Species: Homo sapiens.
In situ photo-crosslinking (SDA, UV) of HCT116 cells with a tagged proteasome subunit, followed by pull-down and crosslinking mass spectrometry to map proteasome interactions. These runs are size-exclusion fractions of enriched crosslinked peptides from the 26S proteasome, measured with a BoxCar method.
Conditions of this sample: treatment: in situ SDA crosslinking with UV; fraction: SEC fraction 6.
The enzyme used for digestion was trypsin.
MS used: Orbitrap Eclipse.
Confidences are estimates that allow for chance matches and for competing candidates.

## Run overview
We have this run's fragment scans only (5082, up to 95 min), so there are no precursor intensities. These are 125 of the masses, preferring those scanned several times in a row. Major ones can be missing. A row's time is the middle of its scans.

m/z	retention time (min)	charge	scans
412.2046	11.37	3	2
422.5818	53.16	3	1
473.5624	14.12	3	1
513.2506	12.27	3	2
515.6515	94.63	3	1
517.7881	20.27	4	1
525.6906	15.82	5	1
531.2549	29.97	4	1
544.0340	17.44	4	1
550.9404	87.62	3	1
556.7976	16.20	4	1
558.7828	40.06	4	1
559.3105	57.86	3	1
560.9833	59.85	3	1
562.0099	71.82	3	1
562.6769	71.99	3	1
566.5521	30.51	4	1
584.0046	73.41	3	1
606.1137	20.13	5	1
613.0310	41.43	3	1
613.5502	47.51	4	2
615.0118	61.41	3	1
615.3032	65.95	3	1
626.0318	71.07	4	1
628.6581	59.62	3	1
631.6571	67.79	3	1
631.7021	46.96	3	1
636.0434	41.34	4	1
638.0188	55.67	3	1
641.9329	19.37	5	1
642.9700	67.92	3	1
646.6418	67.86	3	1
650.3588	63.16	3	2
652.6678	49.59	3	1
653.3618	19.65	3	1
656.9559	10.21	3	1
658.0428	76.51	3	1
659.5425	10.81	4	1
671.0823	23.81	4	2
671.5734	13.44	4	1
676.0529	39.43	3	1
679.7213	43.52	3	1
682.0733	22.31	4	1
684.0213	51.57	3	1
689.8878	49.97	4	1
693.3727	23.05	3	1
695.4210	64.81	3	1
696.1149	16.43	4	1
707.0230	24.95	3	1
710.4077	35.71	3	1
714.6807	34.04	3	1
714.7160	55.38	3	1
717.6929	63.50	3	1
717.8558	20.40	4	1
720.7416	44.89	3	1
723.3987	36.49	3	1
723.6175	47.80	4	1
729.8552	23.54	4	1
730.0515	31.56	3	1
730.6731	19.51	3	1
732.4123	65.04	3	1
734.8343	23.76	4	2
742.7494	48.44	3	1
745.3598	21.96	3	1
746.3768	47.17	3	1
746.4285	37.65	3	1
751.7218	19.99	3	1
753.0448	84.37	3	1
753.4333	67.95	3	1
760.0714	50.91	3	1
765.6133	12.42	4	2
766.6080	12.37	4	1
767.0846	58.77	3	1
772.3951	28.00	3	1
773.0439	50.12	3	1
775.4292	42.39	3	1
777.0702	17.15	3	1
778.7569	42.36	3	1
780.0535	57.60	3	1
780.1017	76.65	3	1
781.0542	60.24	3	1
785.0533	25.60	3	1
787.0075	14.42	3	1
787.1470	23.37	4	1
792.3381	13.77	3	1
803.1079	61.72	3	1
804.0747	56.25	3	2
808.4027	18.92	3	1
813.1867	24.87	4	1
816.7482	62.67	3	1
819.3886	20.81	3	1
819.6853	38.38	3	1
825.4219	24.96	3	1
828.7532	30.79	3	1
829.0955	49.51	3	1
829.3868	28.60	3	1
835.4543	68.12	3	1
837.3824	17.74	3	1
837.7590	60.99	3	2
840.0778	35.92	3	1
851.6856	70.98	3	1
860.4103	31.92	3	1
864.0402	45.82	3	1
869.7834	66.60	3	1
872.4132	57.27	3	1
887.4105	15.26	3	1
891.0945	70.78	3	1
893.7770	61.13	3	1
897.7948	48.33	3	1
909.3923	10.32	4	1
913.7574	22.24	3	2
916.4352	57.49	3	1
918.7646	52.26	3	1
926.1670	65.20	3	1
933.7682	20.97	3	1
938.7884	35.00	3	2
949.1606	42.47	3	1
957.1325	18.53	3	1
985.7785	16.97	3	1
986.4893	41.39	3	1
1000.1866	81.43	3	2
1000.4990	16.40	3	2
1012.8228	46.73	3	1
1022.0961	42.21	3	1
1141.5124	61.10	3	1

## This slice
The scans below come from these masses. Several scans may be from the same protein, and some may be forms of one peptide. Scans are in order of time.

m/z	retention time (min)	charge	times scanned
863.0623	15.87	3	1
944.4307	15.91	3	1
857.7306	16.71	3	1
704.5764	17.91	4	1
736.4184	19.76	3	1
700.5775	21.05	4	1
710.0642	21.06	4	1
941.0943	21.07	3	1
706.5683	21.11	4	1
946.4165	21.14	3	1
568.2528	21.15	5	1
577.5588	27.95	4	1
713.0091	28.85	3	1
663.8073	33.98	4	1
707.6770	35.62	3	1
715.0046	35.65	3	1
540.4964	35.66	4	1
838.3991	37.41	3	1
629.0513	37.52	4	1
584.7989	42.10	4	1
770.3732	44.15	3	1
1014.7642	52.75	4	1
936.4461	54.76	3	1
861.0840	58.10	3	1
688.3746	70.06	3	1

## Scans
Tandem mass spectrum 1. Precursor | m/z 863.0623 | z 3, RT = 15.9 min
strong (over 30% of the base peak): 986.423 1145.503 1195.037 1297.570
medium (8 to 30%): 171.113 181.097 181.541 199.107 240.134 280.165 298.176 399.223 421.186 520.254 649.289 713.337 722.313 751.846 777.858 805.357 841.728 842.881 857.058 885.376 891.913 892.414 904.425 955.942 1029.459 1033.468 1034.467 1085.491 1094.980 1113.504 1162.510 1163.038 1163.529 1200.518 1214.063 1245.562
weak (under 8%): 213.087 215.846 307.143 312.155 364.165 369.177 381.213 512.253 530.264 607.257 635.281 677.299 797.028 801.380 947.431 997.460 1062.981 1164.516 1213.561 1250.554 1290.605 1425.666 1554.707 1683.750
Ions assigned: a2 (171.11), b2-H2O (181.10), b2 (199.11), PD internal (213.09), b3-H2O (280.17), b3 (298.18), y2 (307.14), PDV internal (312.16), y3 (364.17), b4-H2O (381.21), b4 (399.22), y4 (421.19), b5-H2O (512.25), y5 (520.25), b5 (530.26), y6 (635.28), y12^2+ (649.29), b6 (677.30), y13^2+ (713.34), y7 (722.31), b13^2+ (751.85), y14^2+ (777.86), y21^3+ (797.03), b14^2+ (801.38), b7 (805.36), prec-CH4SO^3+ (841.73), prec-H2O^3+ (857.06), y8 (885.38), y16^2+ (891.91), y16^2+ 13C (892.41), b8 (904.43), y17-NH3^2+ (947.43), y17^2+ (955.94), y9 (986.42), y18-CH4SO^2+ (997.46), y18^2+ (1029.46), b9 (1033.47), b18^2+ (1034.47), y19-CH4SO^2+ (1062.98), y10 (1085.49), y19^2+ (1094.98), y20-CH4SO^2+ (1113.50), y20^2+ (1145.50), b10 (1162.51), y21-CH4SO^2+ (1163.04), y21^2+ (1195.04), y11 (1200.52), y22-CH4SO^2+ (1213.56), y22-CH4SO^2+ 13C (1214.06), y22^2+ (1245.56), b11 (1290.61), y12 (1297.57), y13 (1425.67), y14 (1554.71), y15 (1683.75)
Proposed peptide: PTVTMM(ox)QVEEKPDVTYSDVGGC(cam)K (99%)

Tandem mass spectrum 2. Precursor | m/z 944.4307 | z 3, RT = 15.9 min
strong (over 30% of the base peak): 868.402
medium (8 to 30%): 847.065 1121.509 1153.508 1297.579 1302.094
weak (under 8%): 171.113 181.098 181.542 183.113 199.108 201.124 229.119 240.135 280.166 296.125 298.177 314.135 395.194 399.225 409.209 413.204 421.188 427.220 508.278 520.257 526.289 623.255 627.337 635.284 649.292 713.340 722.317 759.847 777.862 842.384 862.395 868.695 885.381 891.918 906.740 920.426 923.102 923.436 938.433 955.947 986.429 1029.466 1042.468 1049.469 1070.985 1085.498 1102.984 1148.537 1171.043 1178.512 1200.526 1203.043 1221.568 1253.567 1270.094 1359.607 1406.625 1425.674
Relative to scan 1, the neutral mass is about 244.11 Da heavier. The peaks in common include that scan's y12, y12^2+, y13, y13^2+, y14^2+, y16^2+, y17^2+ and y18^2+. Moved by the same mass, divided by the ion's charge: scan 1's b7 to 1049.47 (b9 here), b8 to 1148.54 (b10 here), b10 to 1406.63 (b12 here), b14^2+ to 923.44 (b16^2+ here).
Ions assigned: PT-CO internal (171.11), PT-H2O internal (181.10), PT internal (199.11), a2 (201.12), b2 (229.12), DPT-H2O internal (296.13), a3 (298.18), DPT internal (314.14), a4 (399.23), b4-H2O (409.21), DPTV internal (413.20), y4 (421.19), b4 (427.22), b5-H2O (508.28), y5 (520.26), b5 (526.29), b6 (627.34), y6 (635.28), y12^2+ (649.29), y13^2+ (713.34), y7 (722.32), y14^2+ (777.86), y15^2+ (842.38), y23^3+ (868.40), y8 (885.38), y16^2+ (891.92), y24^3+ (906.74), prec-CH4SO^3+ (923.10), b16^2+ (923.44), prec-H2O^3+ (938.43), y17^2+ (955.95), y9 (986.43), y18^2+ (1029.47), b9 (1049.47), y19-CH4SO^2+ (1070.99), y10 (1085.50), y19^2+ (1102.98), y20-CH4SO^2+ (1121.51), b10 (1148.54), y20^2+ (1153.51), y21-CH4SO^2+ (1171.04), y11 (1200.53), y21^2+ (1203.04), y22-CH4SO^2+ (1221.57), y22^2+ (1253.57), y23-CH4SO^2+ (1270.09), y12 (1297.58), y23^2+ (1302.09), y24^2+ (1359.61), b12 (1406.63), y13 (1425.67)
Proposed peptide: IDPTVTM(ox)M(ox)QVEEKPDVTYSDVGGC(cam)K (99%)

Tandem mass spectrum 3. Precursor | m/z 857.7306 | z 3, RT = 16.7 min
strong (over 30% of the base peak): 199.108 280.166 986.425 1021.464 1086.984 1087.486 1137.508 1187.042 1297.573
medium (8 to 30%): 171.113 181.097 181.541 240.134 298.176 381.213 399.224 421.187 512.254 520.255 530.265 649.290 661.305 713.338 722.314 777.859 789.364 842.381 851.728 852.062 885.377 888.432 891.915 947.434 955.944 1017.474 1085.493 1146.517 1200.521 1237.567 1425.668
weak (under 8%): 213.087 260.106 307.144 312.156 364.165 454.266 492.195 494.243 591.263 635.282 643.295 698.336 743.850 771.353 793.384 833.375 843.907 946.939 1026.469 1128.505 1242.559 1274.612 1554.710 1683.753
Against scan 1, this peptide measures about 16.00 Da lighter. Recurring here: scan 1's y12^2+, y13, y13^2+, y14, y14^2+, y15, y16^2+ and y17^2+. Shifted by that mass: scan 1's b6 to 661.31, b7 to 789.36, b8 to 888.43, b9 to 1017.47, b10 to 1146.52.
Ions assigned: a2 (171.11), b2-H2O (181.10), b2 (199.11), PD internal (213.09), MQ internal (260.11), b3-H2O (280.17), b3 (298.18), y2 (307.14), PDV internal (312.16), y3 (364.17), b4-H2O (381.21), b4 (399.22), y4 (421.19), TMMQ internal (492.20), b5-H2O (512.25), y5 (520.26), b5 (530.27), y6 (635.28), b6-H2O (643.30), y12^2+ (649.29), b6 (661.31), y13^2+ (713.34), y7 (722.31), b13^2+ (743.85), b7-H2O (771.35), y14^2+ (777.86), b7 (789.36), b14^2+ (793.38), y15-H2O^2+ (833.38), y15^2+ (842.38), b15^2+ (843.91), prec-H2O^3+ (851.73), prec-NH3^3+ (852.06), y8 (885.38), b8 (888.43), y16^2+ (891.92), y17-H2O^2+ (946.94), y17-NH3^2+ (947.43), y17^2+ (955.94), y9 (986.43), b9 (1017.47), y18^2+ (1021.46), b18^2+ (1026.47), y10 (1085.49), y19^2+ (1086.98), y19^2+ 13C (1087.49), b10-H2O (1128.51), y20^2+ (1137.51), b10 (1146.52), y21^2+ (1187.04), y11 (1200.52), y22^2+ (1237.57), b11 (1274.61), y12 (1297.57), y13 (1425.67), y14 (1554.71), y15 (1683.75)
Proposed peptide: PTVTMMQVEEKPDVTYSDVGGC(cam)K (99%)

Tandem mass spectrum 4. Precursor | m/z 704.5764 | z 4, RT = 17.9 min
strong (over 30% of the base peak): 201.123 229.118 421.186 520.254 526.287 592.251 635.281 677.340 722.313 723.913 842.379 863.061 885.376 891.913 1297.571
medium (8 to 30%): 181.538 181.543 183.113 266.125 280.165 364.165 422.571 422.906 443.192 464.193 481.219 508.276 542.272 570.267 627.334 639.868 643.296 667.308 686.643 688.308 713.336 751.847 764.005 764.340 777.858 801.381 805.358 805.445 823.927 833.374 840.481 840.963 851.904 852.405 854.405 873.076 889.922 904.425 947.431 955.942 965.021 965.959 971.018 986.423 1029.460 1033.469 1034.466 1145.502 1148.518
Against scan 2, the neutral mass is about 15.99 Da lighter. The peaks in common include scan 2's y9, y12, y13^2+, y14^2+, y15^2+, y16^2+, y17^2+ and y18^2+. Shifted by that mass, divided by the ion's charge: that scan's b9 to 1033.47, y20^2+ to 1145.50, y23^3+ to 863.06.
Ions assigned: a2 (201.12), b2 (229.12), y3 (364.17), y4 (421.19), y8^2+ (443.19), b5-H2O (508.28), y5 (520.25), b5 (526.29), y11-NH3^2+ (592.25), b6 (627.33), y6 (635.28), y18^3+ (686.64), y13^2+ (713.34), y7 (722.31), y20^3+ (764.01), y20^3+ 13C (764.34), y14^2+ (777.86), y15-H2O^2+ (833.37), y15^2+ (842.38), y23^3+ (863.06), y8 (885.38), y16^2+ (891.91), y17-NH3^2+ (947.43), y17^2+ (955.94), b17^2+ (965.96), y9 (986.42), y18^2+ (1029.46), b9 (1033.47), b9 13C (1034.47), y20^2+ (1145.50), b20^2+ (1148.52), y12 (1297.57)
Proposed peptide: IDPTVTMM(ox)QVEEKPDVTYSDVGGC(cam)K (85%) or IDPTVTM(ox)MQVEEKPDVTYSDVGGC(cam)K (10%)
These differ only in where the modification sits.

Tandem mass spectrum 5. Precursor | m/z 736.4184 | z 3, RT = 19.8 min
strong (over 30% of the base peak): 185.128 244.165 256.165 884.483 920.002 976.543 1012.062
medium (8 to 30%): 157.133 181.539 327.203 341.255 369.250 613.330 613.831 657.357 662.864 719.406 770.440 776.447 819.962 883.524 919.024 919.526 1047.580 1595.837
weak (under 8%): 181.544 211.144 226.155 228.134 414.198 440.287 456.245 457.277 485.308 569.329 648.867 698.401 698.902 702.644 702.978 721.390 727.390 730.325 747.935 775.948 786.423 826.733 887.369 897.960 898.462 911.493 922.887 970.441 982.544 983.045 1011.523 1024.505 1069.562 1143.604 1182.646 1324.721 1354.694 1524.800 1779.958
Ions assigned: a2 (157.13), b2 (185.13), IP internal (211.14), y2-H2O (226.16), QV internal (228.13), y2 (244.17), b3 (256.17), AAIA internal (327.20), a4 (341.26), b4 (369.25), LGDQ internal (414.20), b5 (440.29), y4 (485.31), b6 (569.33), b12^2+ (613.33), b12^2+ 13C (613.83), y6 (657.36), b13^2+ (662.86), y12^2+ (698.40), y12^2+ 13C (698.90), b14^2+ (719.41), y13^2+ (747.94), y7 (770.44), b15^2+ (775.95), y14^2+ (776.45), y15^2+ (819.96), y8 (883.52), y16^2+ (884.48), y17-NH3^2+ (911.49), y17^2+ (920.00), y18^2+ (976.54), b19^2+ (982.54), b19^2+ 13C (983.05), y19^2+ (1012.06), y20^2+ (1047.58), b13 (1324.72)
Proposed peptide: LAAIAESGVERQVLLGDQIPK (99%)

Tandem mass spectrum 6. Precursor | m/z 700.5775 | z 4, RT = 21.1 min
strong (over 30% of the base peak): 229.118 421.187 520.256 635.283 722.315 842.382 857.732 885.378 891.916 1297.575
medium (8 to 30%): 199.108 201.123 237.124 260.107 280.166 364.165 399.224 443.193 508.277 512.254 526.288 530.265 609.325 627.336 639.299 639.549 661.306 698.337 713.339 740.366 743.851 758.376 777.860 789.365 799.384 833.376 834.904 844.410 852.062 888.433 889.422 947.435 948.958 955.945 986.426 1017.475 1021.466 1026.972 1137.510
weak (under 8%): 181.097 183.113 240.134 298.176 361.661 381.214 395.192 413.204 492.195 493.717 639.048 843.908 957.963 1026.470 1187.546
Relative to scan 4, the neutral mass is about 16.00 Da lighter. The peaks in common include scan 4's y8^2+, y9, y12, y13^2+, y14^2+, y15^2+, y16^2+ and y17^2+. Moved by the same mass, divided by the ion's charge: that scan's b9 to 1017.48, b17^2+ to 957.96, y18^2+ to 1021.47, y20^2+ to 1137.51, y23^3+ to 857.73.
Ions assigned: PT-H2O internal (181.10), PT internal (199.11), a2 (201.12), b2 (229.12), MQ internal (260.11), a3 (298.18), y7^2+ (361.66), y3 (364.17), PTVT internal (399.22), DPTV internal (413.20), y4 (421.19), y8^2+ (443.19), TMMQ internal (492.20), y9^2+ (493.72), b5-H2O (508.28), y5 (520.26), b5 (526.29), PTVTM internal (530.27), b6-H2O (609.33), b6 (627.34), y6 (635.28), PTVTMM internal (661.31), y13^2+ (713.34), y7 (722.32), b7-H2O (740.37), b7 (758.38), y14^2+ (777.86), y15-H2O^2+ (833.38), y15^2+ (842.38), y23^3+ (857.73), y8 (885.38), b8 (889.42), y16^2+ (891.92), y17-NH3^2+ (947.44), b17-H2O^2+ (948.96), y17^2+ (955.95), b17^2+ (957.96), y9 (986.43), b9 (1017.48), y18^2+ (1021.47), y20^2+ (1137.51), y12 (1297.58)
Proposed peptide: IDPTVTMMQVEEKPDVTYSDVGGC(cam)K (99%)

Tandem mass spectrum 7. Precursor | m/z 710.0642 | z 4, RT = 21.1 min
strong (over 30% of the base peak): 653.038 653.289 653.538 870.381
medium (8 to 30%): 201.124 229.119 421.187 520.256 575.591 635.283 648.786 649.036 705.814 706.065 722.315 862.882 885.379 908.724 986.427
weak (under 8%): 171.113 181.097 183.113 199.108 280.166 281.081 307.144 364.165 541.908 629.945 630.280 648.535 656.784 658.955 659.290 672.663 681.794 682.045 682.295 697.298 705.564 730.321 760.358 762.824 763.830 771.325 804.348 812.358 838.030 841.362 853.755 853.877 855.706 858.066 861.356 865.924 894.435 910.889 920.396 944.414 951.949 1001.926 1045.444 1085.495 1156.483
Relative to scan 6, the neutral mass is about 37.95 Da heavier. The peaks in common include that scan's b2, y3, y4, y5, y6, y7, y8 and y9. Moved by the same mass, divided by the ion's charge: scan 6's y15^2+ to 861.36, y16^2+ to 910.89, y20^2+ to 1156.48, y23^3+ to 870.38.
Ions assigned: a2 (201.12), b2 (229.12), y2 (307.14), y3 (364.17), y4 (421.19), y5 (520.26), y6 (635.28), y23^4+ (653.04), y23^4+ 13C (653.29), y23^4+ 13C2 (653.54), y24^4+ (681.79), y24^4+ 13C (682.05), y24^4+ 13C2 (682.30), prec-H2O^4+ (705.56), prec-NH3^4+ (705.81), prec-NH3^4+ 13C (706.07), y7 (722.32), y20^3+ (771.33), y21^3+ (804.35), y22^3+ (838.03), y15^2+ (861.36), y23^3+ (870.38), y8 (885.38), y24^3+ (908.72), y16^2+ (910.89), y9 (986.43), y10 (1085.50), y20^2+ (1156.48)
Proposed peptide: IDPTVTMMQVEEKPDVTYSDVGGC(cam)K with a calcium ion in place of two protons (+37.947 Da); the site is not settled (90%)

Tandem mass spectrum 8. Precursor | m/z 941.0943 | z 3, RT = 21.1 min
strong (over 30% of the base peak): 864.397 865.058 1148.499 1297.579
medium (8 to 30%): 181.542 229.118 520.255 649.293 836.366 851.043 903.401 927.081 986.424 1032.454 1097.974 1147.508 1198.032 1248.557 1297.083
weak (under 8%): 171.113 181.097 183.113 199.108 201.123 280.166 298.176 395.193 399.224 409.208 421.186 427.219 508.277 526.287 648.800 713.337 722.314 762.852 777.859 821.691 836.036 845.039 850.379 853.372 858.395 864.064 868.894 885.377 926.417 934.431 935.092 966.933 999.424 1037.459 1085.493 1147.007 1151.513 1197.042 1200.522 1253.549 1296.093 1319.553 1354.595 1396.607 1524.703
Compared with scan 6, this peptide measures about 21.98 Da heavier. Recurring here: scan 6's y4, y5, y7, y8, y9, y12, y13^2+ and y14^2+. Shifted by that mass, divided by the ion's charge: that scan's y15^2+ to 853.37, y17^2+ to 966.93, y18^2+ to 1032.45, y20^2+ to 1148.50, y23^3+ to 865.06.
Ions assigned: PT-CO internal (171.11), PT-H2O internal (181.10), PT internal (199.11), a2 (201.12), b2 (229.12), a3 (298.18), a4 (399.22), b4-H2O (409.21), y4 (421.19), b4 (427.22), b5-H2O (508.28), y5 (520.26), b5 (526.29), y12^2+ (649.29), y13^2+ (713.34), y7 (722.31), b13^2+ (762.85), y14^2+ (777.86), y15^2+ (853.37), y23^3+ (865.06), b15^2+ (868.89), y8 (885.38), y24^3+ (903.40), prec-H2O^3+ (935.09), y17^2+ (966.93), y9 (986.42), y18^2+ (1032.45), y10 (1085.49), y19^2+ (1097.97), y20^2+ (1148.50), b20^2+ (1151.51), y21^2+ (1198.03), y11 (1200.52), y22^2+ (1248.56), y23^2+ (1297.08), y12 (1297.58), y24^2+ (1354.60), b12 (1396.61), b13 (1524.70)
Proposed peptide: IDPTVTMMQVEEKPDVTYSDVGGC(cam)K + a sodium ion in place of a proton (+21.982 Da) (site open) (90%)

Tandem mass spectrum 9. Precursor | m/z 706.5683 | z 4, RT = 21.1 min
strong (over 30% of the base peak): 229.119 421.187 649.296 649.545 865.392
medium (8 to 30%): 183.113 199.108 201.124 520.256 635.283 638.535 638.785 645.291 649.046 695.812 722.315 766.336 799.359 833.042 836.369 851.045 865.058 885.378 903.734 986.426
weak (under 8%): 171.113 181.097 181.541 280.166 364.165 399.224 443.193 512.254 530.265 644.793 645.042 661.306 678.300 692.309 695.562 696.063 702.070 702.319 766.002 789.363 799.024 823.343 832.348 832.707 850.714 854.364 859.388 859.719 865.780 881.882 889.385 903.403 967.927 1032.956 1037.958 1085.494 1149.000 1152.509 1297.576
Relative to scan 6, the neutral mass is about 23.96 Da heavier. Shared peaks include that scan's y4, y5, y6, y7, y8, y8^2+, y9 and y12. Shifted by that mass, divided by the ion's charge: scan 6's y15^2+ to 854.36, y17^2+ to 967.93.
Ions assigned: a2 (201.12), b2 (229.12), y3 (364.17), PTVT internal (399.22), y4 (421.19), y8^2+ (443.19), y5 (520.26), PTVTM internal (530.27), y6 (635.28), y12^2+ (649.30), PTVTMM internal (661.31), y24^4+ (678.30), prec-H2O^4+ (702.07), prec-H2O^4+ 13C (702.32), y7 (722.32), y15^2+ (854.36), y8 (885.38), y17^2+ (967.93), y9 (986.43), y10 (1085.49), b20^2+ (1152.51), y12 (1297.58)
Proposed peptide: IDPTVTMMQVEEKPDVTYSDVGGC(cam)K plus an aluminium ion in place of three protons (+23.958 Da), site not determined (90%)

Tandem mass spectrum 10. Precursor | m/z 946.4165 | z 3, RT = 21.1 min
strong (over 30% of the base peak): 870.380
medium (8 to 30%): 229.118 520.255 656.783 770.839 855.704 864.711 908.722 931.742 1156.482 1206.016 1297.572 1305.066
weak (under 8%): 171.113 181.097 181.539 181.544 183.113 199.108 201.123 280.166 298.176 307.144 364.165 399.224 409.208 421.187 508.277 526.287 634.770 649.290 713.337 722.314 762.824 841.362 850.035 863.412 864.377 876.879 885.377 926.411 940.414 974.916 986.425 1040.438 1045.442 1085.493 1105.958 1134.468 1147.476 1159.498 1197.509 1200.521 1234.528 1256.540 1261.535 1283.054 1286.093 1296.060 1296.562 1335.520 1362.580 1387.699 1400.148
Same neutral mass as scan 7, at another charge and at about the same time. A modification may sit on another residue here, which would move the fragments between the two sites. Shared peaks include that scan's y5, y7, y8, y9, y10, y20^2+, y23^3+ and y24^3+.
Ions assigned: PT-CO internal (171.11), PT-H2O internal (181.10), PT internal (199.11), a2 (201.12), b2 (229.12), a3 (298.18), y2 (307.14), y3 (364.17), PTVT internal (399.22), b4-H2O (409.21), y4 (421.19), b5-H2O (508.28), y5 (520.26), b5 (526.29), y12^2+ (649.29), y13^2+ (713.34), y7 (722.31), b13^2+ (770.84), y23^3+ (870.38), b15^2+ (876.88), y8 (885.38), y24^3+ (908.72), b16^2+ (926.41), prec-H2O^3+ (940.41), y17^2+ (974.92), y9 (986.43), y18^2+ (1040.44), y10 (1085.49), y19^2+ (1105.96), y20-H2O^2+ (1147.48), y20^2+ (1156.48), b20^2+ (1159.50), y21-NH3^2+ (1197.51), y11 (1200.52), y21^2+ (1206.02), y22^2+ (1256.54), y23-H2O^2+ (1296.06), y23-NH3^2+ (1296.56), y12 (1297.57), y23^2+ (1305.07), y24^2+ (1362.58)
Proposed peptide: IDPTVTMMQVEEKPDVTYSDVGGC(cam)K with a calcium ion in place of two protons (+37.947 Da) (unlocalised) (90%)

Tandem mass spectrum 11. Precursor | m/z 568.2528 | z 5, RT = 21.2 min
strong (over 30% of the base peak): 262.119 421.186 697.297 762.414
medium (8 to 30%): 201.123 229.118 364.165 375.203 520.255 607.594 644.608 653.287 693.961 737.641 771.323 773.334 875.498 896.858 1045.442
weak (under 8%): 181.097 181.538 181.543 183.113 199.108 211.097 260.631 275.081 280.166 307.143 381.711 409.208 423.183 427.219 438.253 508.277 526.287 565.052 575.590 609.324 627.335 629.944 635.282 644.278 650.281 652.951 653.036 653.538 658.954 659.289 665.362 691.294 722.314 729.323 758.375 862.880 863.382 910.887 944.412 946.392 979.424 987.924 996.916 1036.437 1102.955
Same neutral mass as scan 10, at another charge and at about the same time. A modification may sit on another residue here, which would move the fragments between the two sites. Recurring here: that scan's b2, b5, y2, y3, y4, y5 and y7.
Ions assigned: a2 (201.12), y4^2+ (211.10), b2 (229.12), y5^2+ (260.63), GGC(cam) internal (275.08), y2 (307.14), y3 (364.17), b4-H2O (409.21), y4 (421.19), b4 (427.22), b5-H2O (508.28), y5 (520.26), b5 (526.29), y16^3+ (607.59), b6-H2O (609.32), b6 (627.34), y6 (635.28), y17^3+ (650.28), y18^3+ (693.96), y7 (722.31), y19^3+ (737.64), b7 (758.38), y20^3+ (771.32), y16^2+ (910.89)
Proposed peptide: IDPTVTMMQVEEKPDVTYSDVGGC(cam)K with a calcium ion in place of two protons (+37.947 Da); the site is not settled (90%)

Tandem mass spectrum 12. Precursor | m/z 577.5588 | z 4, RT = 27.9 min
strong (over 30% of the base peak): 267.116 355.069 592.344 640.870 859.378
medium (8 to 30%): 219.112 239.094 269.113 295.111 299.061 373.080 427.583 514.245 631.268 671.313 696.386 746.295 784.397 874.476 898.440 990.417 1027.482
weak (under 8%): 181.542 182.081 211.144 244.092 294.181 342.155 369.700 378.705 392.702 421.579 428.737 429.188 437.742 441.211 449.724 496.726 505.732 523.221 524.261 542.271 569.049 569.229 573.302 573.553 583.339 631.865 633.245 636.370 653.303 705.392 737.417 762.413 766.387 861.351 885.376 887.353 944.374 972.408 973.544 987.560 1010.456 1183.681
Ions assigned: PL internal (211.14), NE internal (244.09), y2 (294.18), b3 (342.16), b7^2+ (392.70), y12^3+ (427.58), y8-H2O^2+ (428.74), b4 (429.19), y8^2+ (437.74), b8-NH3^2+ (441.21), b8^2+ (449.72), b9-NH3^2+ (505.73), b9^2+ (514.25), b5-H2O (524.26), b5 (542.27), prec-NH3^4+ (573.30), prec-NH3^4+ 13C (573.55), y11-H2O^2+ (583.34), y11^2+ (592.34), y12-H2O^2+ (631.87), y6 (636.37), y12^2+ (640.87), b6-H2O (653.30), b6 (671.31), y13-H2O^2+ (696.39), y13^2+ (705.39), y7 (737.42), y14^2+ (762.41), b7-H2O (766.39), b7 (784.40), y8 (874.48), b8 (898.44), y9 (973.54), b9-NH3 (1010.46), b9 (1027.48), y11 (1183.68)
Proposed peptide: GFHSIELNEPPLVHTAASLFK (99%)

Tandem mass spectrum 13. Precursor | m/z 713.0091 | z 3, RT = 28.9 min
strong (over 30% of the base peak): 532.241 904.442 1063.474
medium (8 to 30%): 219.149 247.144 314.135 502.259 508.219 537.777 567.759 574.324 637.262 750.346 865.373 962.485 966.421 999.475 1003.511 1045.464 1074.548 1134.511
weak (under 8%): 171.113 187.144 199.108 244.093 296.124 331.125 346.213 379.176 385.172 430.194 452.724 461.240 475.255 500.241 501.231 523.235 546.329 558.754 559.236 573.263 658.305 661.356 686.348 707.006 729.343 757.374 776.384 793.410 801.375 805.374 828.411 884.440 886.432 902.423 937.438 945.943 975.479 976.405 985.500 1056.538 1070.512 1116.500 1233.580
Ions assigned: VA internal (171.11), PT internal (199.11), a2 (219.15), DQ internal (244.09), b2 (247.14), PTD-H2O internal (296.12), PTD internal (314.14), SDQ internal (331.13), b3 (346.21), y3 (379.18), APTD internal (385.17), SDQV internal (430.19), b4 (461.24), y9-CH4SO^2+ (500.24), y4 (508.22), y9-H2O^2+ (523.24), y9^2+ (532.24), a5 (546.33), y10-H2O^2+ (558.75), y10^2+ (567.76), y5-CH4SO (573.26), b5 (574.32), y5 (637.26), b6 (661.36), y6-CH4SO (686.35), prec-H2O^3+ (707.01), y6 (750.35), b7 (776.38), y7-CH4SO (801.38), y7 (865.37), b8-H2O (886.43), y8-CH4SO (902.42), b8 (904.44), y17^2+ (945.94), y8 (966.42), b9-H2O (985.50), y9-CH4SO (999.48), b9 (1003.51), y9-H2O (1045.46), b10-H2O (1056.54), y9 (1063.47), y10-CH4SO (1070.51), b10 (1074.55), y10-H2O (1116.50), y10 (1134.51), y11 (1233.58)
Proposed peptide: FVVDLSDQVAPTDIEEGM(ox)R (99%)

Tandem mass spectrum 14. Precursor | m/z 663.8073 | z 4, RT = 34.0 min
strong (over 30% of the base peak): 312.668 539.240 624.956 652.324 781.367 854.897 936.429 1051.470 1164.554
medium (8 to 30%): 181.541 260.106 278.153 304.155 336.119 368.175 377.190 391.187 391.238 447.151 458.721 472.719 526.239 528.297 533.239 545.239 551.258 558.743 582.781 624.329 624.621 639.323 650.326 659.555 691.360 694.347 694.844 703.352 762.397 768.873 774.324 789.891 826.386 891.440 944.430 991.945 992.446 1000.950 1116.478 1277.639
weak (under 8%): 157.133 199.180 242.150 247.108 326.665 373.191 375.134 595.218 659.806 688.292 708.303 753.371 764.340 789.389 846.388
Ions assigned: QL internal (242.15), MQ internal (260.11), y2 (278.15), b6^2+ (326.67), YGD internal (336.12), b3 (368.18), y6-NH3^2+ (373.19), DMQ internal (375.13), b7^2+ (391.19), y3 (391.24), b8^2+ (472.72), y8^2+ (526.24), y4 (528.30), b5 (539.24), y13^3+ (551.26), b10^2+ (558.74), y9^2+ (582.78), a6 (624.33), y15^3+ (624.62), y15^3+ 13C (624.96), y10^2+ (639.32), b6 (652.32), prec-NH3^4+ (659.56), prec-NH3^4+ 13C (659.81), b12^2+ (688.29), y5 (691.36), y11-H2O^2+ (694.35), y11-NH3^2+ (694.84), y11^2+ (703.35), a7 (753.37), y6 (762.40), b7-NH3 (764.34), y12^2+ (768.87), b7 (781.37), y13^2+ (826.39), y14-NH3^2+ (846.39), y14^2+ (854.90), y7 (891.44), y15^2+ (936.43), b8 (944.43), y16-H2O^2+ (991.95), y16-NH3^2+ (992.45), y16^2+ (1000.95), y8 (1051.47), b10 (1116.48), y9 (1164.55), y10 (1277.64)
Proposed peptide: MVHNGIEYGDMQLIC(cam)EAYHLMK (99%)

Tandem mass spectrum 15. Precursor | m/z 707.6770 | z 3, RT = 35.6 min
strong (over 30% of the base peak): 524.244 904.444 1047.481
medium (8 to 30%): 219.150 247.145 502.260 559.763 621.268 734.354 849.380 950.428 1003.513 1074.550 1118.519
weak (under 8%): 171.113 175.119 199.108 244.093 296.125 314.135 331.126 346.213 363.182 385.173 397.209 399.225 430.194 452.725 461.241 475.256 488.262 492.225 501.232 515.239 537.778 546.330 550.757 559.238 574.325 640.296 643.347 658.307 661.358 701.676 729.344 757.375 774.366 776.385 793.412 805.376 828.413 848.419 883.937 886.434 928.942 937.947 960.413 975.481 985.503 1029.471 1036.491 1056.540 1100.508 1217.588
Relative to scan 13, this peptide measures about 16.00 Da lighter. Shared peaks include scan 13's b3, b4, b5, b6, b7, b8, b9 and b10. Shifted by that mass: that scan's y3 to 363.18, y4 to 492.23, y5 to 621.27, y6 to 734.35, y7 to 849.38.
Ions assigned: VA internal (171.11), y1 (175.12), PT internal (199.11), a2 (219.15), DQ internal (244.09), b2 (247.15), PTD-H2O internal (296.13), PTD internal (314.14), SDQ internal (331.13), b3 (346.21), y3 (363.18), APTD internal (385.17), SDQV internal (430.19), b4 (461.24), y4 (492.23), y9-H2O^2+ (515.24), y9^2+ (524.24), a5 (546.33), y10-H2O^2+ (550.76), y10^2+ (559.76), b5 (574.33), y5 (621.27), b6-H2O (643.35), b6 (661.36), prec-H2O^3+ (701.68), y6 (734.35), b7 (776.39), y7 (849.38), b8-H2O (886.43), b8 (904.44), y17-H2O^2+ (928.94), y17^2+ (937.95), y8 (950.43), b9-H2O (985.50), b9 (1003.51), y9-H2O (1029.47), y9 (1047.48), b10-H2O (1056.54), b10 (1074.55), y10-H2O (1100.51), y10 (1118.52), y11 (1217.59)
Proposed peptide: FVVDLSDQVAPTDIEEGMR (99%)

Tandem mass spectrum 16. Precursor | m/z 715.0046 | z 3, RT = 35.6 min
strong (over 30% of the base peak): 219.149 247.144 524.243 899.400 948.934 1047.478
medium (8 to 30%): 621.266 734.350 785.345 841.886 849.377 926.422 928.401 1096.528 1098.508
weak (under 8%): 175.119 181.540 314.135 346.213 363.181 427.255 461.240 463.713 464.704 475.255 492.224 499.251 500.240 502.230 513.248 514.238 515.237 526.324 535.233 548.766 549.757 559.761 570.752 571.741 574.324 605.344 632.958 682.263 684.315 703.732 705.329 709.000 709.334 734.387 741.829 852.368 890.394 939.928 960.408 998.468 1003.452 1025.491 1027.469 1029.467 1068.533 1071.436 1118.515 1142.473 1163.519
Relative to scan 15, the neutral mass is about 21.98 Da heavier. Recurring here: that scan's y4, y5, y6, y7, y9, y9^2+, y10 and y10^2+. Moved by the same mass, divided by the ion's charge: scan 15's b8 to 926.42, b9 to 1025.49, b10 to 1096.53, y17^2+ to 948.93.
Ions assigned: y1 (175.12), a2 (219.15), b2 (247.14), PTD internal (314.14), b3 (346.21), y3 (363.18), VVDL internal (427.26), b4 (461.24), y4 (492.22), y9-H2O^2+ (515.24), y9^2+ (524.24), y10^2+ (559.76), b5 (574.32), y5 (621.27), y17^3+ (632.96), prec-H2O^3+ (709.00), prec-NH3^3+ (709.33), y6 (734.35), y13^2+ (741.83), y14^2+ (785.35), y15^2+ (841.89), y7 (849.38), y16-H2O^2+ (890.39), y16^2+ (899.40), b8 (926.42), y17-H2O^2+ (939.93), y17^2+ (948.93), y18^2+ (998.47), b9 (1025.49), y9-H2O (1029.47), y9 (1047.48), a10 (1068.53), b10 (1096.53), y10 (1118.52)
Proposed peptide: FVVDLSDQVAPTDIEEGMR + a sodium ion in place of a proton (+21.982 Da) (site open) (90%)

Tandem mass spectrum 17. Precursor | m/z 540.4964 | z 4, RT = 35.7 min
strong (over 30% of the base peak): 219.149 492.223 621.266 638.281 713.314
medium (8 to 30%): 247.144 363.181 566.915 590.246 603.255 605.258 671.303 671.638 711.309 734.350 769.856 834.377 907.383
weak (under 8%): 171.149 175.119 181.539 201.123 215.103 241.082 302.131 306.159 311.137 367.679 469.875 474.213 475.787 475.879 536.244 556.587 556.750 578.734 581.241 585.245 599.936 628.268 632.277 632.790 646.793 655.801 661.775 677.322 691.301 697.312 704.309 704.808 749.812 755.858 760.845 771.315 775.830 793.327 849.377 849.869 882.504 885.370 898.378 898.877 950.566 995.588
Ions assigned: none
Proposed peptide: no confident match

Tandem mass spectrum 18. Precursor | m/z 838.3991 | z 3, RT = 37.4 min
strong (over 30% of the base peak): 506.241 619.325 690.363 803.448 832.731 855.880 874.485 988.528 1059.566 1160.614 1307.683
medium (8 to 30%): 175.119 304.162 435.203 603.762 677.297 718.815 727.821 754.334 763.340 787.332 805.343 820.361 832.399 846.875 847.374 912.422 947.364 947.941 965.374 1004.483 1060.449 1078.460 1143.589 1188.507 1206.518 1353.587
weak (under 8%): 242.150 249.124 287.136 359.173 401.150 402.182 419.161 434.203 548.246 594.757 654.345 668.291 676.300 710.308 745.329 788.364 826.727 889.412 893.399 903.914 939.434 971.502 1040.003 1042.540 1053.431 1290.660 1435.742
Ions assigned: y1 (175.12), LQ internal (242.15), FT internal (249.12), y2-NH3 (287.14), y2 (304.16), b4-H2O (401.15), C(cam)LQ internal (402.18), b4 (419.16), FTAN internal (434.20), y3 (435.20), y4 (506.24), b10-H2O^2+ (594.76), b10^2+ (603.76), y5 (619.33), y12^2+ (654.35), b11-H2O^2+ (668.29), b6 (676.30), b11^2+ (677.30), y6 (690.36), b12-H2O^2+ (718.82), b12^2+ (727.82), b13-H2O^2+ (754.33), b13^2+ (763.34), b7-H2O (787.33), y7 (803.45), b7 (805.34), b14^2+ (820.36), prec-H2O^3+ (832.40), prec-NH3^3+ (832.73), b15-H2O^2+ (846.88), b15-NH3^2+ (847.37), b15^2+ (855.88), y8 (874.49), b16-NH3^2+ (903.91), b16^2+ (912.42), b17-NH3^2+ (939.43), b8-H2O (947.36), b17^2+ (947.94), b8 (965.37), y9-NH3 (971.50), y9 (988.53), b18^2+ (1004.48), b19^2+ (1040.00), y10-NH3 (1042.54), y10 (1059.57), b9-H2O (1060.45), b9 (1078.46), y11-NH3 (1143.59), y11 (1160.61), b10-H2O (1188.51), b10 (1206.52), y12-NH3 (1290.66), y12 (1307.68), b11 (1353.59), y13 (1435.74)
Proposed peptide: EGMTKEEC(cam)LQFTANALALAMER (99%)

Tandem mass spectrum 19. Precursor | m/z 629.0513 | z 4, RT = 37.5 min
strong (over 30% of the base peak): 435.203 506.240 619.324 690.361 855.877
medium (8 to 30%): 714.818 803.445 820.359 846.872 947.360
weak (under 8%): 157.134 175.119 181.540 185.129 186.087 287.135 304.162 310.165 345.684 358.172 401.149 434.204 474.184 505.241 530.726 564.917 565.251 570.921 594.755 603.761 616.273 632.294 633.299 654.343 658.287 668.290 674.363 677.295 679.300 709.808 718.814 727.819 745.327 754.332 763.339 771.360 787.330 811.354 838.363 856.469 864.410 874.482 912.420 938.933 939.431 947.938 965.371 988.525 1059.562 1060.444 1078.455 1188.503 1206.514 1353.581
Same neutral mass as scan 18, at another charge and at about the same time. Shared peaks include scan 18's y4, y5, y6, y7, y8, y9, y10 and y12^2+.
Ions assigned: AL-CO internal (157.13), y1 (175.12), AL internal (185.13), AN internal (186.09), y2-NH3 (287.14), y2 (304.16), y5^2+ (310.17), y6^2+ (345.68), TANA internal (358.17), b4-H2O (401.15), FTAN internal (434.20), y3 (435.20), b8-H2O^2+ (474.18), y4 (506.24), b9-H2O^2+ (530.73), b10-H2O^2+ (594.76), b10^2+ (603.76), y5 (619.32), y12^2+ (654.34), b6-H2O (658.29), b11-H2O^2+ (668.29), b11^2+ (677.30), y6 (690.36), b12-H2O^2+ (718.81), b12^2+ (727.82), b13-H2O^2+ (754.33), b13^2+ (763.34), b7-H2O (787.33), y7 (803.45), b14-H2O^2+ (811.35), b14^2+ (820.36), b15-H2O^2+ (846.87), b15^2+ (855.88), y8-H2O (856.47), y8 (874.48), b16^2+ (912.42), b17-H2O^2+ (938.93), b17-NH3^2+ (939.43), b8-H2O (947.36), b17^2+ (947.94), b8 (965.37), y9 (988.53), y10 (1059.56), b9-H2O (1060.44), b9 (1078.46), b10-H2O (1188.50), b10 (1206.51), b11 (1353.58)
Proposed peptide: EGMTKEEC(cam)LQFTANALALAMER (99%)

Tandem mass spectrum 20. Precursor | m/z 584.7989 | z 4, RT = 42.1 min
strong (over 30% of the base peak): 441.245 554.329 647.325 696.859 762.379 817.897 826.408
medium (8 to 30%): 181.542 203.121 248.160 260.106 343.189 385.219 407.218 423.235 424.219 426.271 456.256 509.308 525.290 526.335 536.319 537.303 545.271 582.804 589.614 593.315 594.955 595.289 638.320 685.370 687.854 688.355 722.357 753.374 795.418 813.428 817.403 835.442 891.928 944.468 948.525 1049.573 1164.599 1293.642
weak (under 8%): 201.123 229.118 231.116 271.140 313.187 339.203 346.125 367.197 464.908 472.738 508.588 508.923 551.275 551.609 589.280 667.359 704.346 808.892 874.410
Ions assigned: VE-CO internal (201.12), MV-CO internal (203.12), VE internal (229.12), MV internal (231.12), y2 (248.16), MQ internal (260.11), b3 (271.14), AALG internal (313.19), EDT internal (346.13), b4-NH3 (367.20), y3 (385.22), b5-H2O (423.24), b5-NH3 (424.22), b5 (441.25), y4 (456.26), y12^3+ (464.91), y13^3+ (508.59), y13^3+ 13C (508.92), y9^2+ (525.29), a6 (526.34), b6-H2O (536.32), b6-NH3 (537.30), y14^3+ (551.28), y14^3+ 13C (551.61), b6 (554.33), y10^2+ (582.80), y5 (593.32), y15^3+ (594.96), y15^3+ 13C (595.29), y11-H2O^2+ (638.32), y11^2+ (647.33), b7-H2O (667.36), b7 (685.37), y12-H2O^2+ (687.85), y12-H2O^2+ 13C (688.36), y12^2+ (696.86), y6-H2O (704.35), y6 (722.36), y13-H2O^2+ (753.37), y13^2+ (762.38), b8-H2O (795.42), b8 (813.43), y14-H2O^2+ (817.40), y14-NH3^2+ (817.90), y14^2+ (826.41), y7 (835.44), y15^2+ (891.93), b9 (944.47), y8 (948.53), y9 (1049.57), y10 (1164.60), y11 (1293.64)
Proposed peptide: QAALGIMQMVEDTLIEHAHTK (99%)

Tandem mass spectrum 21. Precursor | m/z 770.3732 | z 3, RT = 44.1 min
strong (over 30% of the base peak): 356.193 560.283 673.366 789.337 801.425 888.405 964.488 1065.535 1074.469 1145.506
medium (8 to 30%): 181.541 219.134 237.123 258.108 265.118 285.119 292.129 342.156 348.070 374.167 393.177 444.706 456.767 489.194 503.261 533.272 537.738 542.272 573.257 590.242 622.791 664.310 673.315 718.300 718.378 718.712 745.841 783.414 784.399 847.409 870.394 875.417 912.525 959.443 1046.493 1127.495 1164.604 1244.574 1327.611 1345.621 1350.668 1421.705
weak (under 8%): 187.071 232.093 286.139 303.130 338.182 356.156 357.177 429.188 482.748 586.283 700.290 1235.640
Ions assigned: AD internal (187.07), y2 (219.13), b3 (232.09), TY-CO internal (237.12), AAD internal (258.11), TY internal (265.12), b4-H2O (285.12), VAD internal (286.14), YQ internal (292.13), b4 (303.13), y3-H2O (338.18), GFH internal (342.16), b5-H2O (356.16), y3 (356.19), AVAD internal (357.18), b5 (374.17), TYQ internal (393.18), GFHS internal (429.19), y8^2+ (482.75), b6 (489.19), y4 (503.26), y9^2+ (533.27), y5-H2O (542.27), y5 (560.28), b7 (590.24), y6 (673.37), b8-H2O (700.29), b8 (718.30), y7-H2O (783.41), y7-NH3 (784.40), b9 (789.34), y7 (801.43), b10-H2O (870.39), b10 (888.41), b11 (959.44), y8 (964.49), y9 (1065.54), b12 (1074.47), b13-H2O (1127.50), b13 (1145.51), y10 (1164.60), y11 (1235.64), b14 (1244.57), b15-H2O (1327.61), b15 (1345.62), y12 (1350.67), y13 (1421.71)
Proposed peptide: SGSAADTQAVADAVTYQLGFHSI (99%)

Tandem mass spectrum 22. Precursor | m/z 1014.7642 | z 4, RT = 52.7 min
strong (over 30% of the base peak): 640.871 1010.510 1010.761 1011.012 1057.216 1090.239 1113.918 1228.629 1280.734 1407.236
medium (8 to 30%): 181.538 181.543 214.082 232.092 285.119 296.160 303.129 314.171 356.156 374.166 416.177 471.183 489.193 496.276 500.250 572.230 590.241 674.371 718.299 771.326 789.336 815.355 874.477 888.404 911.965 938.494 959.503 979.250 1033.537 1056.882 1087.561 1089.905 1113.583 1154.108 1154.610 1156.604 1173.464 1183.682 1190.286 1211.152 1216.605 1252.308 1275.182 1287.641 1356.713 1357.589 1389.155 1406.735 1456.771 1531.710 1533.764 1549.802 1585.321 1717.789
Relative to scan 21, this peptide measures about 1746.93 Da heavier. Recurring here: that scan's b3, b4, b5, b6, b7, b8, b9 and b10. Moved by the same mass, divided by the ion's charge: scan 21's y9^2+ to 1406.74 (y25^2+ here).
Ions assigned: b3-H2O (214.08), b3 (232.09), b4-H2O (285.12), b4 (303.13), b5-H2O (356.16), b5 (374.17), ADTQ internal (416.18), b6-H2O (471.18), b6 (489.19), b7-H2O (572.23), b7 (590.24), y12^2+ (640.87), b8 (718.30), b9-H2O (771.33), b9 (789.34), y8 (874.48), b10 (888.40), prec-NH3^4+ (1010.51), prec-NH3^4+ 13C (1010.76), prec-NH3^4+ 13C2 (1011.01), y29^3+ (1056.88), y29^3+ 13C (1057.22), y30^3+ (1089.91), y30^3+ 13C (1090.24), y31^3+ (1113.58), y21^2+ (1154.11), y21^2+ 13C (1154.61), y11 (1183.68), y12 (1280.73), y25^2+ (1406.74), y25^2+ 13C (1407.24)
Proposed peptide: SGSAADTQAVADAVTYQLGFHSIELNEPPLVHTAASLFK (90%)

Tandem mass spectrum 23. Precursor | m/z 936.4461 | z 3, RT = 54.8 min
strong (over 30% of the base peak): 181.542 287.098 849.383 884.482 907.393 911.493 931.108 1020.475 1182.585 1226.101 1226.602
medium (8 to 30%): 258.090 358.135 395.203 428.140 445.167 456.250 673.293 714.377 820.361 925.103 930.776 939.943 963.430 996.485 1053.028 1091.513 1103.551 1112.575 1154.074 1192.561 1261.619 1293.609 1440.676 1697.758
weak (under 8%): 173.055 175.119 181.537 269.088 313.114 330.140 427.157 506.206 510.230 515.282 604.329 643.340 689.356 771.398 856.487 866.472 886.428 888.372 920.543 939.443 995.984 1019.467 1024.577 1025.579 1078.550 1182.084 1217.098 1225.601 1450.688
Ions assigned: none
Proposed peptide: unidentified

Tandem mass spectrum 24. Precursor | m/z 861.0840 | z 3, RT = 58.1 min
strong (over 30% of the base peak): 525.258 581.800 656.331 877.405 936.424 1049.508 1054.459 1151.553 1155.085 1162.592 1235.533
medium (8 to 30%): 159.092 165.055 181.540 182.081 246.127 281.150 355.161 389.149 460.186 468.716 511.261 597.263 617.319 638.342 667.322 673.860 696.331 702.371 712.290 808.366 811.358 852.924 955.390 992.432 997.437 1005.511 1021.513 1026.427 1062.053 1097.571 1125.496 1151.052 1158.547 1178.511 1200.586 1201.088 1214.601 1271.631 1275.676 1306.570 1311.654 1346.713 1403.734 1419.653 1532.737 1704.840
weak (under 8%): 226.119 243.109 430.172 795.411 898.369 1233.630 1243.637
Ions assigned: imm. W (159.09), y1 (182.08), PQ internal (226.12), GGQ internal (243.11), y2 (281.15), PQE internal (355.16), AGWD internal (430.17), b8^2+ (468.72), b9^2+ (525.26), b10^2+ (581.80), PQEGGQ internal (597.26), b11^2+ (638.34), b12^2+ (673.86), b13^2+ (702.37), b14^2+ (795.41), b6 (808.37), b15^2+ (852.92), y8 (877.41), b8 (936.42), y9 (992.43), a9 (1021.51), b9 (1049.51), b21^2+ (1151.05), b21^2+ 13C (1151.55), b10 (1162.59), y10 (1178.51), b22^2+ (1200.59), y22-NH3^2+ (1201.09), y11 (1235.53), b11 (1275.68), y12 (1306.57), b12 (1346.71), b13 (1403.73), y13 (1419.65), y14 (1532.74), b15 (1704.84)
Proposed peptide: YREDLMAGIIIAGWDPQEGGQVY (99%)

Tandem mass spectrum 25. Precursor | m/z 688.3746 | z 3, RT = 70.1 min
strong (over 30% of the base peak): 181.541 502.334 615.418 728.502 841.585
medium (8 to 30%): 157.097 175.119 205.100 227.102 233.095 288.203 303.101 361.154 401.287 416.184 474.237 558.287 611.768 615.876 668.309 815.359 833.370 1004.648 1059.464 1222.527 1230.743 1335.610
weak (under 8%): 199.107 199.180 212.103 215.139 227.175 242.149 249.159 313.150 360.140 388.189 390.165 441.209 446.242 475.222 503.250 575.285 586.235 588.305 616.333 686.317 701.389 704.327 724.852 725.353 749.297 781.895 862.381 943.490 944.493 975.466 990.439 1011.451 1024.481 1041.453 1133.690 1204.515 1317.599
Ions assigned: y1 (175.12), EP-CO internal (199.11), LI-CO internal (199.18), a2 (205.10), IT internal (215.14), EP internal (227.10), LI internal (227.18), b2 (233.10), QI internal (242.15), y2 (288.20), TEE internal (360.14), b3 (361.15), PEY internal (390.17), y3 (401.29), a4 (446.24), b4 (474.24), y4 (502.33), PEYL internal (503.25), b5 (575.29), y5 (615.42), y10^2+ (615.88), PEYLI internal (616.33), b6-H2O (686.32), b6 (704.33), y6 (728.50), b7-H2O (815.36), b7 (833.37), y7 (841.59), y8 (1004.65), b9-H2O (1041.45), b9 (1059.46), y9 (1133.69), b10-H2O (1204.52), b10 (1222.53), y10 (1230.74), b11-H2O (1317.60), b11 (1335.61)
Proposed peptide: TMQITEEPEYLILTLLR (99%)

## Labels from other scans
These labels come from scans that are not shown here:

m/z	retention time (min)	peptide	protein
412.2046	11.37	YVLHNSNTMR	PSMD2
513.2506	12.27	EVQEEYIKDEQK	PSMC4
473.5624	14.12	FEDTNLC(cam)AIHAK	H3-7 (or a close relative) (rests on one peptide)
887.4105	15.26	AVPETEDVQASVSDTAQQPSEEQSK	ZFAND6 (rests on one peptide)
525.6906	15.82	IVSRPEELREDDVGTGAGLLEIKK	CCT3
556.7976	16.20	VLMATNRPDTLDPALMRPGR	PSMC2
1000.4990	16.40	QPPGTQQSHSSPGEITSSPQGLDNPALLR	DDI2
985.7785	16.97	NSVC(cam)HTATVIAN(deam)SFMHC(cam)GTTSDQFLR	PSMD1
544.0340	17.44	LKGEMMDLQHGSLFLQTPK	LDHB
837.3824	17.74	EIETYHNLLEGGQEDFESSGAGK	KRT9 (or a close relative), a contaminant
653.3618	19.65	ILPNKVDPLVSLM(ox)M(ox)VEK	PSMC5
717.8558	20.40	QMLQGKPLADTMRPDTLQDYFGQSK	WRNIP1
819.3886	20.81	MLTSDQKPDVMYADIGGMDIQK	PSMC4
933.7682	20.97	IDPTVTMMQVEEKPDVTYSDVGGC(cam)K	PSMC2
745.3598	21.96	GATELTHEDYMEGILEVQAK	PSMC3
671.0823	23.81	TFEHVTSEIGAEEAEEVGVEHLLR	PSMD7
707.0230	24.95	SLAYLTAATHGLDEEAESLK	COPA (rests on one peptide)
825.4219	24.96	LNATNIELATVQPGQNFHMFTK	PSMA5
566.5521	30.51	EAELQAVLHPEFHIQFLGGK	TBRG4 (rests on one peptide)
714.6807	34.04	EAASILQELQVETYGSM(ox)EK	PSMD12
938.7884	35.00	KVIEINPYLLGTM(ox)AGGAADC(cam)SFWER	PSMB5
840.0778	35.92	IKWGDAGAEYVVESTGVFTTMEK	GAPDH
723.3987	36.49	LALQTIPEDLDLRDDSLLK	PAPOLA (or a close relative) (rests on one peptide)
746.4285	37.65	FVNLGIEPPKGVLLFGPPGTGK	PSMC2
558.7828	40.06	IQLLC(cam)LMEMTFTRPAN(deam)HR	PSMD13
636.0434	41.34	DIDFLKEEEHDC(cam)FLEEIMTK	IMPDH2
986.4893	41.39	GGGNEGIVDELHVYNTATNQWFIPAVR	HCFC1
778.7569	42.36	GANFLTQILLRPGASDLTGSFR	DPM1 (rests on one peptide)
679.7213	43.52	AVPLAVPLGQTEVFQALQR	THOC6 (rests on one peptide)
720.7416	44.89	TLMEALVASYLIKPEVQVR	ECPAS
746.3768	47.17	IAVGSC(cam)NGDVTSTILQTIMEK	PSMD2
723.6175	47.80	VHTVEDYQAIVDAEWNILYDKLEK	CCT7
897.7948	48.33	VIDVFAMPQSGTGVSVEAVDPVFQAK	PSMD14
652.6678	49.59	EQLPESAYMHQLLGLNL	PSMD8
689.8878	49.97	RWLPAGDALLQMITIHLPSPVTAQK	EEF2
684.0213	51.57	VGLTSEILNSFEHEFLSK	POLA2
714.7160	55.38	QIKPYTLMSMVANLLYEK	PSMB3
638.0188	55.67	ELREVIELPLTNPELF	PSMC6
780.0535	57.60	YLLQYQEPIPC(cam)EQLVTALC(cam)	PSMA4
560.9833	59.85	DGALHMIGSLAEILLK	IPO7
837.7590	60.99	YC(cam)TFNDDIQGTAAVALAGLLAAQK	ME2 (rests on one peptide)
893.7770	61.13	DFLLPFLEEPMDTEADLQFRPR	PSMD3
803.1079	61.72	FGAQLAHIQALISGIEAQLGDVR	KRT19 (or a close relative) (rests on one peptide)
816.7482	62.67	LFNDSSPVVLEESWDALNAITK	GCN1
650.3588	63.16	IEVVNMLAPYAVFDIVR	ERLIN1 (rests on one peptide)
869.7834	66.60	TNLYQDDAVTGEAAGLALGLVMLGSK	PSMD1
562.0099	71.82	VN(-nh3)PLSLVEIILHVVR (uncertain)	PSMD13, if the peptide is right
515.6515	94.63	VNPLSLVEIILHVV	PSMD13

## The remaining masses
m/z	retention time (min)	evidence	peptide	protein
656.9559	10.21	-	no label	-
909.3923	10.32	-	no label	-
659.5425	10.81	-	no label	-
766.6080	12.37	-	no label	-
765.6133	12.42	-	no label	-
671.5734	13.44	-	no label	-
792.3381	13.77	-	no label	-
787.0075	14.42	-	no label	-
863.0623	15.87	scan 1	PTVTMM(ox)QVEEKPDVTYSDVGGC(cam)K	PSMC2
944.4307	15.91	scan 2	IDPTVTM(ox)M(ox)QVEEKPDVTYSDVGGC(cam)K	PSMC2
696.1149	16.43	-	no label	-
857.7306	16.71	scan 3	PTVTMMQVEEKPDVTYSDVGGC(cam)K	PSMC2
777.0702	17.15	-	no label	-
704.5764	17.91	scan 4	IDPTVTMM(ox)QVEEKPDVTYSDVGGC(cam)K (site uncertain)	PSMC2
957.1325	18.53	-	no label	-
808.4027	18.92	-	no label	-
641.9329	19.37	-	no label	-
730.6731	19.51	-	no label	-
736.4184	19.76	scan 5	LAAIAESGVERQVLLGDQIPK	PSMB6
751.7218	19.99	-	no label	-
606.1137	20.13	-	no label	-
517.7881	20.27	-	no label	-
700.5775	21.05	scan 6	IDPTVTMMQVEEKPDVTYSDVGGC(cam)K	PSMC2
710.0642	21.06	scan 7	IDPTVTMMQVEEKPDVTYSDVGGC(cam)K, carrying a calcium ion in place of two protons (+37.947 Da) at an undetermined site	PSMC2
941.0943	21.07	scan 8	IDPTVTMMQVEEKPDVTYSDVGGC(cam)K with a sodium ion in place of a proton (+21.982 Da); the site is not settled	PSMC2
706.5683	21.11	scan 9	IDPTVTMMQVEEKPDVTYSDVGGC(cam)K and an aluminium ion in place of three protons (+23.958 Da), position not fixed by the fragments	PSMC2
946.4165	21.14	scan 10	IDPTVTMMQVEEKPDVTYSDVGGC(cam)K plus a calcium ion in place of two protons (+37.947 Da), site not determined	PSMC2
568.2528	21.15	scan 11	IDPTVTMMQVEEKPDVTYSDVGGC(cam)K + a calcium ion in place of two protons (+37.947 Da) (site open)	PSMC2
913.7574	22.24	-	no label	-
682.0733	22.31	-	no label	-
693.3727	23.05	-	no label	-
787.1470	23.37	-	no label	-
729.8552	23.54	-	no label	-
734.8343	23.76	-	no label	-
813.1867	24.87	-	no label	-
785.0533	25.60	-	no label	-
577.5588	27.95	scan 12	GFHSIELNEPPLVHTAASLFK	PSMB6
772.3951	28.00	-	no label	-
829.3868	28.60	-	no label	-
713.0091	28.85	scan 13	FVVDLSDQVAPTDIEEGM(ox)R	PSMC2
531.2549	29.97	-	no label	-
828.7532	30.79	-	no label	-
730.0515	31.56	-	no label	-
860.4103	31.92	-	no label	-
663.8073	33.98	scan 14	MVHNGIEYGDMQLIC(cam)EAYHLMK	PGD
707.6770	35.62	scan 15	FVVDLSDQVAPTDIEEGMR	PSMC2
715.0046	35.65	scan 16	FVVDLSDQVAPTDIEEGMR and a sodium ion in place of a proton (+21.982 Da), position not fixed by the fragments	PSMC2
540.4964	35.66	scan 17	no label	-
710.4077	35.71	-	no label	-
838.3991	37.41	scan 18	EGMTKEEC(cam)LQFTANALALAMER	PSMB6
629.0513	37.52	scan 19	EGMTKEEC(cam)LQFTANALALAMER	PSMB6
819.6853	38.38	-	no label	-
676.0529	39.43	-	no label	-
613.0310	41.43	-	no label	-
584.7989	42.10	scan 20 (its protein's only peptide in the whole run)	QAALGIMQMVEDTLIEHAHTK	IDE (rests on one peptide)
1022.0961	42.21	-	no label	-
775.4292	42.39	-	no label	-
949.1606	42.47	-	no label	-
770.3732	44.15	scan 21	SGSAADTQAVADAVTYQLGFHSI	PSMB6
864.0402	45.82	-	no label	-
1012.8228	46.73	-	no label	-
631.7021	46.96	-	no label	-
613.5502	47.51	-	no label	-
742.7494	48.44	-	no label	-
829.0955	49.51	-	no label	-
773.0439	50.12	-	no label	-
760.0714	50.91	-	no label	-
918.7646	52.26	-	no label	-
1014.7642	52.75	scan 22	SGSAADTQAVADAVTYQLGFHSIELNEPPLVHTAASLFK	PSMB6
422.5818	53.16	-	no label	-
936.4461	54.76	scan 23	no label	-
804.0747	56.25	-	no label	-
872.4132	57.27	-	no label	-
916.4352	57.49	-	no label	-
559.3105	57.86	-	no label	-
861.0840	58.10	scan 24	YREDLMAGIIIAGWDPQEGGQVY	PSMB6
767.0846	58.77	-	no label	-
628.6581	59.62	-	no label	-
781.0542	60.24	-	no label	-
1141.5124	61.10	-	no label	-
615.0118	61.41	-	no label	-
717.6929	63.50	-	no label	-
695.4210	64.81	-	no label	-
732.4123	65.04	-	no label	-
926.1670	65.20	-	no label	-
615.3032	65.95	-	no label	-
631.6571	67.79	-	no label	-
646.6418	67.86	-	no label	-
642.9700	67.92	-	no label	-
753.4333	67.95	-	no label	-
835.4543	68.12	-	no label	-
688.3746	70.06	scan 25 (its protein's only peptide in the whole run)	TMQITEEPEYLILTLLR	USP38 (rests on one peptide)
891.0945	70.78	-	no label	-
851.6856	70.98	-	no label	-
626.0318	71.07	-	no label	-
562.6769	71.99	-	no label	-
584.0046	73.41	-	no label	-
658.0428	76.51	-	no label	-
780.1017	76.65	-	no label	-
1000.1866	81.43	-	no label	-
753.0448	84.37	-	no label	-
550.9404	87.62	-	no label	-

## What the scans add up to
- Scans 1, 2, 3, 4, 6, 7, 8, 9, 10, 11, 13, 15 and 16: 3 peptides of 26S proteasome regulatory subunit 7 (PSMC2, P35998). These scans cover residues 121-139 and 157-181 of its 433 residues.
- Scans 5, 12, 18, 19, 21, 22 and 24: 6 peptides of Proteasome subunit beta type-6 (PSMB6, P28072). These scans cover residues 80-118, 124-146, 179-200 and 210-230 of its 239 residues.